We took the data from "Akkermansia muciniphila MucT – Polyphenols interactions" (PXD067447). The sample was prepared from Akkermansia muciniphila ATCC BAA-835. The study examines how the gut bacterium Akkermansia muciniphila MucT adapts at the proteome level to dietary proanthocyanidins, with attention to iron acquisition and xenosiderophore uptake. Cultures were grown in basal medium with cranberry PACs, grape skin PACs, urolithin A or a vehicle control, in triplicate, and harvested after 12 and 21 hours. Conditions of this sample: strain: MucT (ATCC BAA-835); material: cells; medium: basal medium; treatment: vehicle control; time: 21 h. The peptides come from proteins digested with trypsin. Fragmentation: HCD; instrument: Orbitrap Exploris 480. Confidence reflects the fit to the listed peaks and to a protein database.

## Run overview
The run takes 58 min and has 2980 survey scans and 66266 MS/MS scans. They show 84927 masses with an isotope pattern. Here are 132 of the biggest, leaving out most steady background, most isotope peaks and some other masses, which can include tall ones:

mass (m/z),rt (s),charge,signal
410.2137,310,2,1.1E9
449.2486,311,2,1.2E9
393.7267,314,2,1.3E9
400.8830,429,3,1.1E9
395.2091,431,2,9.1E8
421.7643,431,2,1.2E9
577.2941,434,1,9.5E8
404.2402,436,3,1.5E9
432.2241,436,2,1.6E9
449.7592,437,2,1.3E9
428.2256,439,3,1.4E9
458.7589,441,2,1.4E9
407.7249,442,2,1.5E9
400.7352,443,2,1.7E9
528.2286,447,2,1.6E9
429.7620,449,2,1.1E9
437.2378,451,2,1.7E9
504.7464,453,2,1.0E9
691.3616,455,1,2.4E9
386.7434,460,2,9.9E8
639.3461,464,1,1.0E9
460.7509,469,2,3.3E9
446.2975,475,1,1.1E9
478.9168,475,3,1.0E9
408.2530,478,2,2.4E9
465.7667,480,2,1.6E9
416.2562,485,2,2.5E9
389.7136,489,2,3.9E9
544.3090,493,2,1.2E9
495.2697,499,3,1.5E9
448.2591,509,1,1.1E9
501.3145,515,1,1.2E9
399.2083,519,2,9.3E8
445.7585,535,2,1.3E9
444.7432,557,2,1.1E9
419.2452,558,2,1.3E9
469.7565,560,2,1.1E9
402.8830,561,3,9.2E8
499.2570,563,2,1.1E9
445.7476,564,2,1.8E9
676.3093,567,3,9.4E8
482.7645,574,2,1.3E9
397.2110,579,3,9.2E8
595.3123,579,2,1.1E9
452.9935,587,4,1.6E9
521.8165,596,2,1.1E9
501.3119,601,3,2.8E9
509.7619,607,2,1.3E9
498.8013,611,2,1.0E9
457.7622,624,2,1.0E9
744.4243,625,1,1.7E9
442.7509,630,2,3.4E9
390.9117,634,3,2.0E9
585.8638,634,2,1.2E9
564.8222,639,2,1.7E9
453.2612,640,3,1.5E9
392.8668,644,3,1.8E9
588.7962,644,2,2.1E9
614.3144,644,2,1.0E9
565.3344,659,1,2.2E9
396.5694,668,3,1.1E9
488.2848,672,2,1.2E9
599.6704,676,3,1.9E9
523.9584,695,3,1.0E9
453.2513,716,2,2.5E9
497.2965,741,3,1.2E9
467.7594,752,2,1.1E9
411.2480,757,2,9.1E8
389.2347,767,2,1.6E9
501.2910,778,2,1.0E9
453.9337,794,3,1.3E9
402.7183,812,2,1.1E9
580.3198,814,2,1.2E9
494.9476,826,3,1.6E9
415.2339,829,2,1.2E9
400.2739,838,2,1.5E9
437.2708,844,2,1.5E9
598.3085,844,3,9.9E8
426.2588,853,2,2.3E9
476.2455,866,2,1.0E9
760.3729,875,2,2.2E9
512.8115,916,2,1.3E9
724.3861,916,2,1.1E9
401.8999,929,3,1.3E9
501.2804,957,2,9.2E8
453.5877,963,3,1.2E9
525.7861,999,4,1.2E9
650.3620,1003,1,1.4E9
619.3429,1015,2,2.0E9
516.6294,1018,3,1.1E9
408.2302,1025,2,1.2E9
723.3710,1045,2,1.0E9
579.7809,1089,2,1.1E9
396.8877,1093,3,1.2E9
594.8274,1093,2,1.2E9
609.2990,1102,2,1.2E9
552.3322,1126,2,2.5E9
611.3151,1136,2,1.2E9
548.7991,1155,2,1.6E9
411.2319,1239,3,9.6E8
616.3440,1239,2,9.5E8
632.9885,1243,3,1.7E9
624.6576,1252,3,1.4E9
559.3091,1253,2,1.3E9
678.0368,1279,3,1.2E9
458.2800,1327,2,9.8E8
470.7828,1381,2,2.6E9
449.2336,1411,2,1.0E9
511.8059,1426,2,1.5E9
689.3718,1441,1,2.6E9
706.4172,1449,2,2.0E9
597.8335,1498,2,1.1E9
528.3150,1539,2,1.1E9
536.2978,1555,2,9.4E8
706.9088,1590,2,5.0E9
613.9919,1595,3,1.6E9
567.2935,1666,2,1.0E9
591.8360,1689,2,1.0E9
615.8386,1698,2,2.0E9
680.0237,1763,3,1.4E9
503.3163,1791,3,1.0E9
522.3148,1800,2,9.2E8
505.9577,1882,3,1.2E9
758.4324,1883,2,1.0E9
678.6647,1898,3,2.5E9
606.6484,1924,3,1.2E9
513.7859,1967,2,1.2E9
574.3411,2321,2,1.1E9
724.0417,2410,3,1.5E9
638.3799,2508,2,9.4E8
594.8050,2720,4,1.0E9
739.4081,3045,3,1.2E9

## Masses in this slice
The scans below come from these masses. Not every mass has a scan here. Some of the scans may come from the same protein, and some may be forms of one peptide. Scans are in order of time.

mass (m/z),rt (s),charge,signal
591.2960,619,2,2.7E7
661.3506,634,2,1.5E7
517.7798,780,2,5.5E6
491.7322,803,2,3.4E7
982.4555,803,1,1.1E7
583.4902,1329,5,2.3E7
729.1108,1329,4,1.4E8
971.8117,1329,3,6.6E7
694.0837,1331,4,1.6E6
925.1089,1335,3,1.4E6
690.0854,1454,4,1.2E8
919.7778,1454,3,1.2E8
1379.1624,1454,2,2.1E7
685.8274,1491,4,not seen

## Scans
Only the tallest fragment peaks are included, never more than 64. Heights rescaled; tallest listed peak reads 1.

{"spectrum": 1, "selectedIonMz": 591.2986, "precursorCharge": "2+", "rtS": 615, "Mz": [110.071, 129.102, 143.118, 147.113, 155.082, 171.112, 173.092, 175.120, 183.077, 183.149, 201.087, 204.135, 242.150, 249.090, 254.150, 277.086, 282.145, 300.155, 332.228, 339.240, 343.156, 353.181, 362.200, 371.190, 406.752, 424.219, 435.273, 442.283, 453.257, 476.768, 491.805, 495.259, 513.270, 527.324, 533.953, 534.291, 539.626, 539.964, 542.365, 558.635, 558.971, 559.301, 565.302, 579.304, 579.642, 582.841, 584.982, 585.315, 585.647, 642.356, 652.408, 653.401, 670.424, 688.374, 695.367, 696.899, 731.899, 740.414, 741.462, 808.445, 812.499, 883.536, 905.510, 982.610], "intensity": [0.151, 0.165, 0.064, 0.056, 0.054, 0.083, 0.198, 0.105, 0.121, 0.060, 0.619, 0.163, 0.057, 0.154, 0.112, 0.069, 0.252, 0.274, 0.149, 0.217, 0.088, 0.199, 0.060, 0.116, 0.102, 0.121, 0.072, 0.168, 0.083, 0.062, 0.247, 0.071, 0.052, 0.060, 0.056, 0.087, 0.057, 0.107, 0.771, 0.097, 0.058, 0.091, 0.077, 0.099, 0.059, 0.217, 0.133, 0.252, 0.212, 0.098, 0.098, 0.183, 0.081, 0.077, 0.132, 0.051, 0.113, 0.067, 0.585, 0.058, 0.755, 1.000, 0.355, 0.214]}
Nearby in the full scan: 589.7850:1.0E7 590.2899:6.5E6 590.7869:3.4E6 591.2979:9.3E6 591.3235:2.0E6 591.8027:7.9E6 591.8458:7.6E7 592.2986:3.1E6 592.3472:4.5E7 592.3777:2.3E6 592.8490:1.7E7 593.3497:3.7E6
Ion assignments:
905.510,y8+
129.102,y1-H2O+
249.090,a2+
695.367,y6+
559.301,p-CH4SO++
453.257,y8++
277.086,b2+
808.445,y7+
147.113,y1+
Suggested sequence: M(ox)EPIYEGKAK
How sure: probable, 90%
Probable co-eluting peptide: EAVAAAQPLKGK, 2+, precursor 591.85. Ions: b2+ 201.087, y2+ 204.135, b3+ 300.155, y3+ 332.228, b4+ 371.190, b6+ 513.270, y5+ 542.365, y6+ 670.424, y7+ 741.462, y8+ 812.499, y9+ 883.536, y10+ 982.610

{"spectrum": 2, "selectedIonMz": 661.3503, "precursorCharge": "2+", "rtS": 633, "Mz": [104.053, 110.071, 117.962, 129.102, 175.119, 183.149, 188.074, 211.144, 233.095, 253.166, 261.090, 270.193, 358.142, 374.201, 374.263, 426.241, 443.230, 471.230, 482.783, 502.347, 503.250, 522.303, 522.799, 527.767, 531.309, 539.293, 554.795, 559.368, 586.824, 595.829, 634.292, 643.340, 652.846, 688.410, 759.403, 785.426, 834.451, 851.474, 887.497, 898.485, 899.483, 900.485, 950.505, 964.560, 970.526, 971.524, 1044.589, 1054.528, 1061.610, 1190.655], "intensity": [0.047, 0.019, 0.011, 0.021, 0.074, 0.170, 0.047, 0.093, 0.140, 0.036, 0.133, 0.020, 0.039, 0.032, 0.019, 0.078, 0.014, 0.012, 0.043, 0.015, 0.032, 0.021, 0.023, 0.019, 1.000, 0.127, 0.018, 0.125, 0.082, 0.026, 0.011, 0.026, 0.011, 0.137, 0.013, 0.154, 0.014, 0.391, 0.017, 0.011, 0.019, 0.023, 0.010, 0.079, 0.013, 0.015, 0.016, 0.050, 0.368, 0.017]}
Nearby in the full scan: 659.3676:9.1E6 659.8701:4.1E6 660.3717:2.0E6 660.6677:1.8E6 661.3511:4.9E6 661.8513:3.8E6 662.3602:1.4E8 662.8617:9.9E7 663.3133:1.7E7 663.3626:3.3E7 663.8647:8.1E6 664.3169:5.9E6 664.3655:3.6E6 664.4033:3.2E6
Ion assignments:
531.309,y9++
851.474,y7+
1061.610,y9+
183.149,PI-CO internal
233.095,a2+
688.410,y6+
261.090,b2+
559.368,y5+
211.144,PI internal
586.824,y10-H2O++
964.560,y8+
426.241,y7++
175.119,y1+
104.053,Imm-M
482.783,y8++
358.142,b3+
503.250,EPIY internal
595.829,y10++
522.799,y9-NH3++
522.303,y9-H2O++
1190.655,y10+
1044.589,y9-NH3+
502.347,y4+
443.230,a4+
834.451,y7-NH3+
471.230,b4+
634.292,b5+
Suggested sequence: MEPIYEGKAKR
How sure: secure, 99%

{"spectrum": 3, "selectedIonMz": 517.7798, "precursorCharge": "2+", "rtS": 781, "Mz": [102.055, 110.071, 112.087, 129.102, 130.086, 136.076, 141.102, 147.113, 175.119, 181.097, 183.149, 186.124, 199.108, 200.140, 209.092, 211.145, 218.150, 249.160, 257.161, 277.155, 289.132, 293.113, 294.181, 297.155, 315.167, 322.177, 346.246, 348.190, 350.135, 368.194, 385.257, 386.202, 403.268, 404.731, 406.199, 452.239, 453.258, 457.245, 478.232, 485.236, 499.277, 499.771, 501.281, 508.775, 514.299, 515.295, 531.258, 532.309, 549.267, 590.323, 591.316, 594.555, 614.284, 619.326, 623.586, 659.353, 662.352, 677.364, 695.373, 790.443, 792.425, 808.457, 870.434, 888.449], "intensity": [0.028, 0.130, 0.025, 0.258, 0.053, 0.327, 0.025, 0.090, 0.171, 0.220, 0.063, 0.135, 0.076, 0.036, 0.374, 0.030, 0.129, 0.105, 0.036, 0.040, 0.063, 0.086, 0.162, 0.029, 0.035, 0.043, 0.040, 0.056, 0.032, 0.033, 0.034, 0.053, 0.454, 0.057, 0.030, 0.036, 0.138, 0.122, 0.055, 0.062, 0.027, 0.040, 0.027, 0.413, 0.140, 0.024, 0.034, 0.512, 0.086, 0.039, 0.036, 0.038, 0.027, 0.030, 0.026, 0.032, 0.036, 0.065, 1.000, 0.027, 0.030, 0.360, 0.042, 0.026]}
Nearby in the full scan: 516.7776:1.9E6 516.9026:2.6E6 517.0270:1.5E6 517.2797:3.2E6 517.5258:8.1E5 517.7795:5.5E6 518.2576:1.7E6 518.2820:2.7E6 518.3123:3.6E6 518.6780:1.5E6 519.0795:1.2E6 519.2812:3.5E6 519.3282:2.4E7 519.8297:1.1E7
Compared with scan 1, this peptide measures about 147.04 Da lighter. Recurring here: scan 1's y1+, y6+, y7+ and y8++.
Ion assignments:
695.373,y6+
532.309,y5+
403.268,y4+
508.775,p-H2O++
209.092,b2-H2O+
808.457,y7+
136.076,Imm-Y
129.102,y1-H2O+
514.299,y5-H2O+
453.258,y8++
186.124,GK internal
218.150,y2+
249.160,IY-CO internal
147.113,y1+
293.113,YE internal
199.108,a2+
677.364,y6-H2O+
183.149,PI-CO internal
485.236,b4-H2O+
404.731,y7++
348.190,y6++
478.232,YEGK internal
130.086,y1-NH3+
386.202,EGKA internal
322.177,b3-H2O+
870.434,b8-H2O+
346.246,y3+
277.155,IY internal
257.161,GKA internal
200.140,y2-H2O+
315.167,EGK internal
385.257,y4-H2O+
350.135,YEG internal
406.199,IYE internal
211.145,PI internal
297.155,EGK-H2O internal
102.055,a1+
614.284,b5-H2O+
790.443,y7-H2O+
888.449,b8+
Suggested sequence: EPIYEGKAK
How sure: secure, 99%

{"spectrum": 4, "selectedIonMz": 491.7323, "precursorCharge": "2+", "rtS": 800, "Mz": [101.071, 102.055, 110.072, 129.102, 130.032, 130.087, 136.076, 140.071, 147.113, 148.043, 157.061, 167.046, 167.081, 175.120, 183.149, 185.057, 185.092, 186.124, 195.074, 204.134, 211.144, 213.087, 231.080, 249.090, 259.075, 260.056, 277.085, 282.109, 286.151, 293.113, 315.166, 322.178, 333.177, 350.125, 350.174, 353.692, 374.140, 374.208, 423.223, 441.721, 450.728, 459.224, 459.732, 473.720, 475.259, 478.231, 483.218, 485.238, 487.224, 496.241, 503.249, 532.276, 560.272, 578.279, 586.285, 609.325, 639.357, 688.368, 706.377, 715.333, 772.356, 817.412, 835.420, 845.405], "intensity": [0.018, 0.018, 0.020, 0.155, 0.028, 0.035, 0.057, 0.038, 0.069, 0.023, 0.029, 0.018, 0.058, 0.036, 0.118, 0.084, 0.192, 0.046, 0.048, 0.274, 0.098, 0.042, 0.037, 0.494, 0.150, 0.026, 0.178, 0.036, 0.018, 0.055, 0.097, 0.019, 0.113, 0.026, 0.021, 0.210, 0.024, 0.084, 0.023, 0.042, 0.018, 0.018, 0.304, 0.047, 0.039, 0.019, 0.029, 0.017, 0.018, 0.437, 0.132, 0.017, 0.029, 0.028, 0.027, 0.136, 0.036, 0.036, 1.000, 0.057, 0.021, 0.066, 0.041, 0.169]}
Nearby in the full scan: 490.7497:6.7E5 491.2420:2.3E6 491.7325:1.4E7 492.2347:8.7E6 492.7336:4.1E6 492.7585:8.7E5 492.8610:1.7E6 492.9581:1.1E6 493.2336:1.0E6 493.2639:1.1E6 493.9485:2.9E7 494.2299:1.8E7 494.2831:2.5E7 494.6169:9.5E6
Compared with scan 1, this peptide measures about 199.13 Da lighter. The peaks in common include that scan's b2+ and y1+. Moved by the same mass, divided by the ion's charge: scan 1's y6+ to 496.241 (y4+ here), y7+ to 609.325 (y5+ here), y8+ to 706.377 (y6+ here), y8++ to 353.692 (y6++ here).
Ion assignments:
706.377,y6+
249.090,a2+
496.241,y4+
459.732,p-CH4SO++
204.134,y2+
353.692,y6++
277.085,b2+
129.102,y1-H2O+
259.075,b2-H2O+
609.325,y5+
503.249,EPIY internal
183.149,PI-CO internal
333.177,y3+
211.144,PI internal
315.166,y3-H2O+
374.208,PIY internal
147.113,y1+
817.412,y7-H2O+
136.076,Imm-Y
715.333,b6-CH4SO+
293.113,YE internal
186.124,y2-H2O+
213.087,b2-CH4SO+
835.420,y7+
688.368,y6-H2O+
130.087,y1-NH3+
483.218,p-NH3++
560.272,PIYEG internal
586.285,b5-CH4SO+
374.140,b3+
423.223,b4-CH4SO+
772.356,b7-CH4SO+
478.231,y4-H2O+
459.224,a4+
102.055,Imm-E
487.224,b4+
Suggested sequence: M(ox)EPIYEGK
How sure: secure, 99%

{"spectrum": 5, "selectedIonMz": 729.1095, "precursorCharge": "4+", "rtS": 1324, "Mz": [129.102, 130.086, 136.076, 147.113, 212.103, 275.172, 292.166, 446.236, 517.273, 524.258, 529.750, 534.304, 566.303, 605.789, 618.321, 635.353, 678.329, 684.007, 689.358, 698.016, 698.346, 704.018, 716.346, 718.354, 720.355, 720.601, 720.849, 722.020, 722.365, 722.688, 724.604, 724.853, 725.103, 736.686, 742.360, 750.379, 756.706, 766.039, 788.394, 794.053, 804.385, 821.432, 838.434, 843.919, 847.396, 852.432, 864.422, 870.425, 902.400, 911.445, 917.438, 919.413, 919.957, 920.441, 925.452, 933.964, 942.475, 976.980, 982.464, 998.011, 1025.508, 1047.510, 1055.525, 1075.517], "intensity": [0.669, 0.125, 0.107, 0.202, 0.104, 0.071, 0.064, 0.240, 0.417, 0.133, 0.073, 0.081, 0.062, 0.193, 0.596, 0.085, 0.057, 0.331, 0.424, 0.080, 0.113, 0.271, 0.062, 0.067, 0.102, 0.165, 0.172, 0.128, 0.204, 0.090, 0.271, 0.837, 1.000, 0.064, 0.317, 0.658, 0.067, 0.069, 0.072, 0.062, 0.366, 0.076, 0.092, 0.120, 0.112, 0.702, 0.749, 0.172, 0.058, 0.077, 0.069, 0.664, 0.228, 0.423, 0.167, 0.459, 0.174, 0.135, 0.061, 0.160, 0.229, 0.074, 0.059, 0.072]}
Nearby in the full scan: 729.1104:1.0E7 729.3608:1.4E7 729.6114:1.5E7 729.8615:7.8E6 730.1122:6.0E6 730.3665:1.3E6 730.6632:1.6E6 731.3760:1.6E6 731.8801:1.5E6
Ion assignments:
725.103,p-NH3++++ M+1
724.853,p-NH3++++
864.422,b7+
852.432,b14++
129.102,y1-H2O+
919.413,y10+
750.379,b6+
618.321,y7+
933.964,b15++
689.358,y8+
517.273,y6+
804.385,y9+
684.007,y19+++
742.360,b18+++
704.018,b17+++
724.604,p-H2O++++
446.236,y5+
1025.508,y19++
919.957,y17++
147.113,y1+
605.789,y12++
870.425,y16++
925.452,b15-NH3++
998.011,b16++
976.980,y18++
524.258,y11++
722.020,y20+++
130.086,y1-NH3+
843.919,b14-NH3++
847.396,b7-NH3+
136.076,Imm-Y
212.103,NP internal
635.353,b5+
534.304,b4+
911.445,y17-NH3++
1047.510,y11+
529.750,b9-NH3++
1075.517,b9+
275.172,y3+
766.039,b19+++
292.166,YK internal
794.053,y22+++
1055.525,b17++
Suggested sequence: RLYTTDNPNVLRMEYKDDATAGNGAK
How sure: secure, 99%

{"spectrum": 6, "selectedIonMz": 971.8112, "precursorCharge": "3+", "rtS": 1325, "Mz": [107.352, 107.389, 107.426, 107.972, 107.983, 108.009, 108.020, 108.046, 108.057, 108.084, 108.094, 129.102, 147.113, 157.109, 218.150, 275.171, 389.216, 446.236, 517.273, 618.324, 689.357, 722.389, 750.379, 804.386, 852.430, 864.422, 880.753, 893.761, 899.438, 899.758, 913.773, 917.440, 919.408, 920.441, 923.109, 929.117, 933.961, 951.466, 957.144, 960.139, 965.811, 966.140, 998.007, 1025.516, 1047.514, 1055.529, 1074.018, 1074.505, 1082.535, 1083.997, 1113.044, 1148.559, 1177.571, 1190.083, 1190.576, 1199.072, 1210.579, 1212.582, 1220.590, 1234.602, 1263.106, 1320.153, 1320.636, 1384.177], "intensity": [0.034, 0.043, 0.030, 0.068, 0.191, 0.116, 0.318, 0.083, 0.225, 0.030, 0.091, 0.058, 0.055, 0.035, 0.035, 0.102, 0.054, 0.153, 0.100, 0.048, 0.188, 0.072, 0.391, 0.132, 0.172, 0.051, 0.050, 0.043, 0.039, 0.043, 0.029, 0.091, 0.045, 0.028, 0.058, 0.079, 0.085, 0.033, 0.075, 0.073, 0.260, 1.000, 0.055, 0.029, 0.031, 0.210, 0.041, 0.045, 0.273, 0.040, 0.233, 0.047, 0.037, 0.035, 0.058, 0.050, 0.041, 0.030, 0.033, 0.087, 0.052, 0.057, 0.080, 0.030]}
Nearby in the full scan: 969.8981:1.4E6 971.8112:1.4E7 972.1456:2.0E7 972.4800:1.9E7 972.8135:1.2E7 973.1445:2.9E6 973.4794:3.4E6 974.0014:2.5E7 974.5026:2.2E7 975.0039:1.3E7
The same neutral mass as scan 5, at another charge and at about the same time. The peaks in common include that scan's y5+, y6+, y7+, y8+, y9+, y10+, y11+ and y19++.
Ion assignments:
966.140,p-NH3+++
750.379,b6+
1082.535,y20++
965.811,p-H2O+++
1113.044,b18++
1055.529,b17++
689.357,y8+
852.430,b14++
446.236,y5+
804.386,y9+
275.171,y3+
517.273,y6+
1234.602,b21++
933.961,b15++
722.389,b12++
1190.576,y22++
129.102,y1-H2O+
1320.153,b23++
998.007,b16++
147.113,y1+
389.216,y4+
1263.106,b22++
864.422,b7+
1199.072,b20++
618.324,y7+
1148.559,b19++
919.408,y10+
1210.579,y12+
1074.018,y20-NH3++
1190.083,b20-H2O++
218.150,y2+
1047.514,y11+
1384.177,b25++
1025.516,y19++
Suggested sequence: RLYTTDNPNVLRMEYKDDATAGNGAK
How sure: secure, 99%

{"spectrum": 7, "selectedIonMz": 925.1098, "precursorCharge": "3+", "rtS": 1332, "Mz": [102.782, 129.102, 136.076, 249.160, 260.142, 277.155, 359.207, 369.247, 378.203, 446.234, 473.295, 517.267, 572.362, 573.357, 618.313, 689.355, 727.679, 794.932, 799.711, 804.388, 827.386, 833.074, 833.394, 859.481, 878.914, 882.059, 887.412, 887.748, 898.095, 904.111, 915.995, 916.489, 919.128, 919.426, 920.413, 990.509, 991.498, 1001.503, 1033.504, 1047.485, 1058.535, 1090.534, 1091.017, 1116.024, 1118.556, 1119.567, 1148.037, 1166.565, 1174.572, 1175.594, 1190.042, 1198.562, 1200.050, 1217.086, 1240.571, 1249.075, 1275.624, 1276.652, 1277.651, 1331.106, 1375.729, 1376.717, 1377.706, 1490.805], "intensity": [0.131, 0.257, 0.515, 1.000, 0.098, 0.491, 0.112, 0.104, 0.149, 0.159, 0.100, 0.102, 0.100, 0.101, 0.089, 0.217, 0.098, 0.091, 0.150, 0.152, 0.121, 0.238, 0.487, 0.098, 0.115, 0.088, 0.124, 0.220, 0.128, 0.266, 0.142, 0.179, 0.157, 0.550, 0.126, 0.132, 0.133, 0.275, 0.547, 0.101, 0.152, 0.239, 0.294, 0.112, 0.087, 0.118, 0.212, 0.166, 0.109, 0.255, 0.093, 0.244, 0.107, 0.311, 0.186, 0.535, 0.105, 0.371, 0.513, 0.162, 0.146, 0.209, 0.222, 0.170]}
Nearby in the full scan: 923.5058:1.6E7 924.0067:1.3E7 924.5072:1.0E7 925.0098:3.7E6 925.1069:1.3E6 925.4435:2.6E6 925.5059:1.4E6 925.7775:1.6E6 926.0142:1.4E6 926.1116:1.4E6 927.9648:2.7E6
Against scan 5, this peptide measures about 140.10 Da lighter. Recurring here: that scan's y5+, y6+, y7+, y8+ and y9+.
Ion assignments:
249.160,a2+
919.426,b8+
1033.504,y19++
1249.075,y23++
136.076,Imm-Y
277.155,b2+
1217.086,y23-CH4SO++
1001.503,y19-CH4SO++
129.102,y1-H2O+
1198.562,y22++
1090.534,y20++
887.748,y24+++ M+1
689.355,y8+
1148.037,y21++
1240.571,y23-NH3++
1166.565,y22-CH4SO++
446.234,y5+
804.388,y9+
378.203,b3+
887.412,y24+++
517.267,y6+
1190.042,y22-NH3++
618.313,y7+
Suggested sequence: LYTTDNPNVLRM(ox)EYKDDATAGNGAK
How sure: probable, 90%

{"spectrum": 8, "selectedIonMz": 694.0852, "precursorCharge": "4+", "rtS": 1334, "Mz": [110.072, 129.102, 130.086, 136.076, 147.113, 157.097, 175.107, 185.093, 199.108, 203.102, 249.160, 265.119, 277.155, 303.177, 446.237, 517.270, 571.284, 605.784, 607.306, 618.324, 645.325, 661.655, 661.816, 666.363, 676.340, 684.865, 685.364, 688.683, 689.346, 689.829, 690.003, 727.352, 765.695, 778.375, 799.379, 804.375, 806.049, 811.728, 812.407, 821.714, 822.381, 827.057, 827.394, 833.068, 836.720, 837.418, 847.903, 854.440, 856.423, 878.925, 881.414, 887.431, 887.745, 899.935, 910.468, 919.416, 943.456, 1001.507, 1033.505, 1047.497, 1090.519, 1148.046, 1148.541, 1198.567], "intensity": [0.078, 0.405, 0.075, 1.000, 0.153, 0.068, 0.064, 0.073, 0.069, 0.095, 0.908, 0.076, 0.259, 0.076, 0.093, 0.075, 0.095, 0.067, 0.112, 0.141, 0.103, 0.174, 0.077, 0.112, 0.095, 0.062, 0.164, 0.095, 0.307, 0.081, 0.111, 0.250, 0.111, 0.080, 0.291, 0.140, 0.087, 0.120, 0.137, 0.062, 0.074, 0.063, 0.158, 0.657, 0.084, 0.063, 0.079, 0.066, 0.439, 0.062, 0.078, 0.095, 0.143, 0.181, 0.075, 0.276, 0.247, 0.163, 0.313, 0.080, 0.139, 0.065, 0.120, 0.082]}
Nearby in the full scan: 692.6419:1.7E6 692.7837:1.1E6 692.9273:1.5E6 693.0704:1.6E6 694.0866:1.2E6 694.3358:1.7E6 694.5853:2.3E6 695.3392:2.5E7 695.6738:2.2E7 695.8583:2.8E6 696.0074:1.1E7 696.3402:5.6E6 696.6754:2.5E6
The same neutral mass as scan 7, at another charge and at about the same time. The peaks in common include scan 7's y7+, y8+, y9+, y19++, y20++, y21++, y22++ and y24+++.
Ion assignments:
136.076,Imm-Y
249.160,a2+
833.068,y23+++
129.102,y1-H2O+
1033.505,y19++
689.346,y8+
799.379,y22+++
919.416,b8+
277.155,b2+
727.352,y20+++
1001.507,y19-CH4SO++
147.113,y1+
618.324,y7+
804.375,y9+
1090.519,y20++
1148.541,y21++ M+1
765.695,y21+++
203.102,TT internal
887.431,y24+++
446.237,y5+
1198.567,y22++
689.829,p-NH3++++
1047.497,y11+
265.119,YT internal
130.086,y1-NH3+
517.270,y6+
185.093,TT-H2O internal
605.784,y12++
1148.046,y21++
175.107,TT-CO internal
Suggested sequence: LYTTDNPNVLRM(ox)EYKDDATAGNGAK
How sure: secure, 99%

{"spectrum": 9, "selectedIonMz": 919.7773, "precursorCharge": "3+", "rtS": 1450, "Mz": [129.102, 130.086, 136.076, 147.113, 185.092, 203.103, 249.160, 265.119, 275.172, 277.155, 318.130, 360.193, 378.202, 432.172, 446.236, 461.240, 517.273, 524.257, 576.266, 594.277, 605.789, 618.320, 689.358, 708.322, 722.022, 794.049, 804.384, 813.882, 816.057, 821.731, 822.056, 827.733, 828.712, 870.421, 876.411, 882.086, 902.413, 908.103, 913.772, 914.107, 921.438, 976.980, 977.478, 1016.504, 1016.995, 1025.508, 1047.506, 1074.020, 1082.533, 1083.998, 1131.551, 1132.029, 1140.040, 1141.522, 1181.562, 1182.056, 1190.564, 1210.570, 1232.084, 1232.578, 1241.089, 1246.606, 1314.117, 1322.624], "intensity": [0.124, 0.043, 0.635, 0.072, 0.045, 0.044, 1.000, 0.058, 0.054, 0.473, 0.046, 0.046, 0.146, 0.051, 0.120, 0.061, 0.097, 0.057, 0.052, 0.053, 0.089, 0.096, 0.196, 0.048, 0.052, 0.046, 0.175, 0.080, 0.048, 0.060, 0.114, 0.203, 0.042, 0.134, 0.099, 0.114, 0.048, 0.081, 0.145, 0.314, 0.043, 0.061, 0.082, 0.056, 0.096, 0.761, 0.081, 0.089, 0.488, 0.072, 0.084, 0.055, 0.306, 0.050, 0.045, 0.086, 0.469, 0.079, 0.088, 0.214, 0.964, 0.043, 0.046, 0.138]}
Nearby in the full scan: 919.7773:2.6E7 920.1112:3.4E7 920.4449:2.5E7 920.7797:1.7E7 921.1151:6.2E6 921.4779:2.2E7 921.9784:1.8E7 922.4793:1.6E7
Compared with scan 7, the neutral mass is about 16.00 Da lighter. Shared peaks include scan 7's b2+, b3+, y5+, y6+, y7+, y8+ and y9+. Moved by the same mass, divided by the ion's charge: that scan's y19++ to 1025.508, y20++ to 1082.533, y21++ to 1140.040, y22++ to 1190.564, y23++ to 1241.089.
Ion assignments:
249.160,a2+
1241.089,y23++
1025.508,y19++
136.076,Imm-Y
1082.533,y20++
277.155,b2+
1190.564,y22++
914.107,p-NH3+++
1140.040,y21++
1232.578,y23-NH3++
827.733,y23+++
689.358,y8+
804.384,y9+
378.202,b3+
913.772,p-H2O+++
1322.624,y24++
870.421,y16++
129.102,y1-H2O+
446.236,y5+
882.086,y24+++
517.273,y6+
1016.995,y19-NH3++
618.320,y7+
1074.020,y20-NH3++
605.789,y12++
1232.084,y23-H2O++
1182.056,y22-NH3++
977.478,b16++
1047.506,y11+
813.882,y15++
1210.570,y12+
147.113,y1+
461.240,b4-H2O+
976.980,y18++
265.119,YT internal
524.257,y11++
1016.504,y19-H2O++
275.172,y3+
594.277,b5+
576.266,b5-H2O+
432.172,TTDN internal
708.322,b6+
360.193,b3-H2O+
318.130,TTD internal
794.049,y22+++
1314.117,y24-NH3++
185.092,TT-H2O internal
1181.562,y22-H2O++
203.103,TT internal
130.086,y1-NH3+
Suggested sequence: LYTTDNPNVLRMEYKDDATAGNGAK
How sure: secure, 99%

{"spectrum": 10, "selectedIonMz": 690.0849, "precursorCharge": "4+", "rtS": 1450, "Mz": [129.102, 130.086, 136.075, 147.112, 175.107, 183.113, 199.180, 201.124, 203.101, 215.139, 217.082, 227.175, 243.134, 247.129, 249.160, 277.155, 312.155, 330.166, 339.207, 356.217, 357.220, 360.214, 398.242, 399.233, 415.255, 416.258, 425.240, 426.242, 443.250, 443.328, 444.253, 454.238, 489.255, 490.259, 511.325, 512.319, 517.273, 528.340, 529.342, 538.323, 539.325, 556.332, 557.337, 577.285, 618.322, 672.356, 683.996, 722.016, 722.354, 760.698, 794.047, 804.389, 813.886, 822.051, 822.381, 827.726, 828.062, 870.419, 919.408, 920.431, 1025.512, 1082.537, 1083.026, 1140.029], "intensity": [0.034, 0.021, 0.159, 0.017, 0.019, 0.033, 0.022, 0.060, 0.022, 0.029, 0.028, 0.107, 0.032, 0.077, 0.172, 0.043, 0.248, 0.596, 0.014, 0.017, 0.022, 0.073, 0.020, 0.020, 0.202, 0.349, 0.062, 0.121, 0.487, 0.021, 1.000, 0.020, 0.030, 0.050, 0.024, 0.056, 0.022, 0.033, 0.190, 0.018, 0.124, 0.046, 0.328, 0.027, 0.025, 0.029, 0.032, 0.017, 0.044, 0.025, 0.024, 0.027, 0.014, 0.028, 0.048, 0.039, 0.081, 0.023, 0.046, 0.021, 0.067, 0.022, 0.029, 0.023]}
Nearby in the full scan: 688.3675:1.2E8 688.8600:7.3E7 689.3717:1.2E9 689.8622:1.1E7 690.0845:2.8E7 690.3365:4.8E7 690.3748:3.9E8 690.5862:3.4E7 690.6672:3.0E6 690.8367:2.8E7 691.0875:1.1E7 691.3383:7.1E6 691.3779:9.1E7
Same neutral mass as scan 9, in a different charge state and at about the same time. Recurring here: scan 9's y9+, y15++, y16++, y19++, y20++, y21++, y22+++ and y23+++.
Ion assignments:
249.160,a2+
136.075,Imm-Y
828.062,y23+++ M+1
1025.512,y19++
201.124,y2-NH3+
919.408,b8+
277.155,b2+
827.726,y23+++
129.102,y1-H2O+
683.996,y19+++
804.389,y9+
618.322,y7+
794.047,y22+++
870.419,y16++
1140.029,y21++
517.273,y6+
1082.537,y20++
130.086,y1-NH3+
147.112,y1+
722.016,y20+++
813.886,y15++
Suggested sequence: LYTTDNPNVLRMEYKDDATAGNGAK
How sure: probable, 90%

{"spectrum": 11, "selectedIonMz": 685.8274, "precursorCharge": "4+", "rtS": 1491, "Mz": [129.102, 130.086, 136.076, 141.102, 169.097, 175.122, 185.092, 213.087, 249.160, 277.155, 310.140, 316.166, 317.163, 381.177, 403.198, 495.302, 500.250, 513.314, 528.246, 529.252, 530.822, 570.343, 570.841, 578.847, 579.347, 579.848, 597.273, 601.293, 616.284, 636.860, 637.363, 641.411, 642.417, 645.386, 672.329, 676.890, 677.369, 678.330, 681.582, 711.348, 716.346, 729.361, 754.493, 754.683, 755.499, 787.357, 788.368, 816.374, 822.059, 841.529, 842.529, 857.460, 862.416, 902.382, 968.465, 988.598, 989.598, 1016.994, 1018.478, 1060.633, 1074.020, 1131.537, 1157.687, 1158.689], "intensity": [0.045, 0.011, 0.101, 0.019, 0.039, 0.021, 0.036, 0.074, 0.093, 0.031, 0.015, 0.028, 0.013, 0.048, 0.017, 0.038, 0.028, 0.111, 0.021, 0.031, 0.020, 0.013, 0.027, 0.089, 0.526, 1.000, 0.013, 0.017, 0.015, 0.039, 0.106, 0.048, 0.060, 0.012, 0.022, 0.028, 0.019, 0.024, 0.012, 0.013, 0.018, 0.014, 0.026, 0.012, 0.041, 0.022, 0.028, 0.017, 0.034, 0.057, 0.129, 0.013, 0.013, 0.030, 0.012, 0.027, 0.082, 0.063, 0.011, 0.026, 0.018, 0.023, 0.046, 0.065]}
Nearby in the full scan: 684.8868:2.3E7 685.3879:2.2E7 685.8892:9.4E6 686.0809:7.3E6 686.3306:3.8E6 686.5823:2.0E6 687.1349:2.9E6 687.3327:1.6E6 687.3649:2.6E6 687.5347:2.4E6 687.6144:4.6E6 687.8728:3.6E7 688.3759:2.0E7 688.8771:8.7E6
Compared with scan 9, the neutral mass is about 17.03 Da lighter. Recurring here: scan 9's b2+. Moved by the same mass, divided by the ion's charge: that scan's y6+ to 500.250, y7+ to 601.293, y8+ to 672.329, y9+ to 787.357, y12++ to 597.273.
Ion assignments:
136.076,Imm-Y
249.160,a2+
1016.994,y19++
129.102,y1-H2O+
822.059,y23+++
277.155,b2+
902.382,y10+
788.368,y22+++
500.250,y6+
678.330,y19+++
1131.537,y21++
787.357,y9+
672.329,y8+
1074.020,y20++
716.346,y20+++
601.293,y7+
597.273,y12++
968.465,y18++
754.683,y21+++
681.582,p-NH3++++
1018.478,b9+
130.086,y1-NH3+
Suggested sequence: LYTTDNPNVLRMEYKDDATAGN(-nh3)GAK
How sure: favoured, 70%

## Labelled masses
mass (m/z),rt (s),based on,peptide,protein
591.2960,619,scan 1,M(ox)EPIYEGKAK,purC
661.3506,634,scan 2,MEPIYEGKAKR,purC
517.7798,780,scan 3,EPIYEGKAK,purC
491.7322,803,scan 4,M(ox)EPIYEGK,purC
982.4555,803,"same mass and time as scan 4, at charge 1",M(ox)EPIYEGK,purC
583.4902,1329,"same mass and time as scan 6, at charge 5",RLYTTDNPNVLRMEYKDDATAGNGAK,purC
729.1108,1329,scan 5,RLYTTDNPNVLRMEYKDDATAGNGAK,purC
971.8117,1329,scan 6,RLYTTDNPNVLRMEYKDDATAGNGAK,purC
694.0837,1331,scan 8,LYTTDNPNVLRM(ox)EYKDDATAGNGAK,purC
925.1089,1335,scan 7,LYTTDNPNVLRM(ox)EYKDDATAGNGAK,purC
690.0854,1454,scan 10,LYTTDNPNVLRMEYKDDATAGNGAK,purC
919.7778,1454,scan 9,LYTTDNPNVLRMEYKDDATAGNGAK,purC
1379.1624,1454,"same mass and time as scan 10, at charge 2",LYTTDNPNVLRMEYKDDATAGNGAK,purC
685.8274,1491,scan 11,LYTTDNPNVLRMEYKDDATAGN(-nh3)GAK (uncertain),"purC, if the peptide is right"

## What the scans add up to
- Scans 1, 2, 3, 4, 5, 6, 7, 8, 9 and 10: 6 peptides of Phosphoribosylaminoimidazole-succinocarboxamide synthase (purC, B2UP00). These scans cover residues 1-36 of its 236 residues. Scan 11 may belong here too.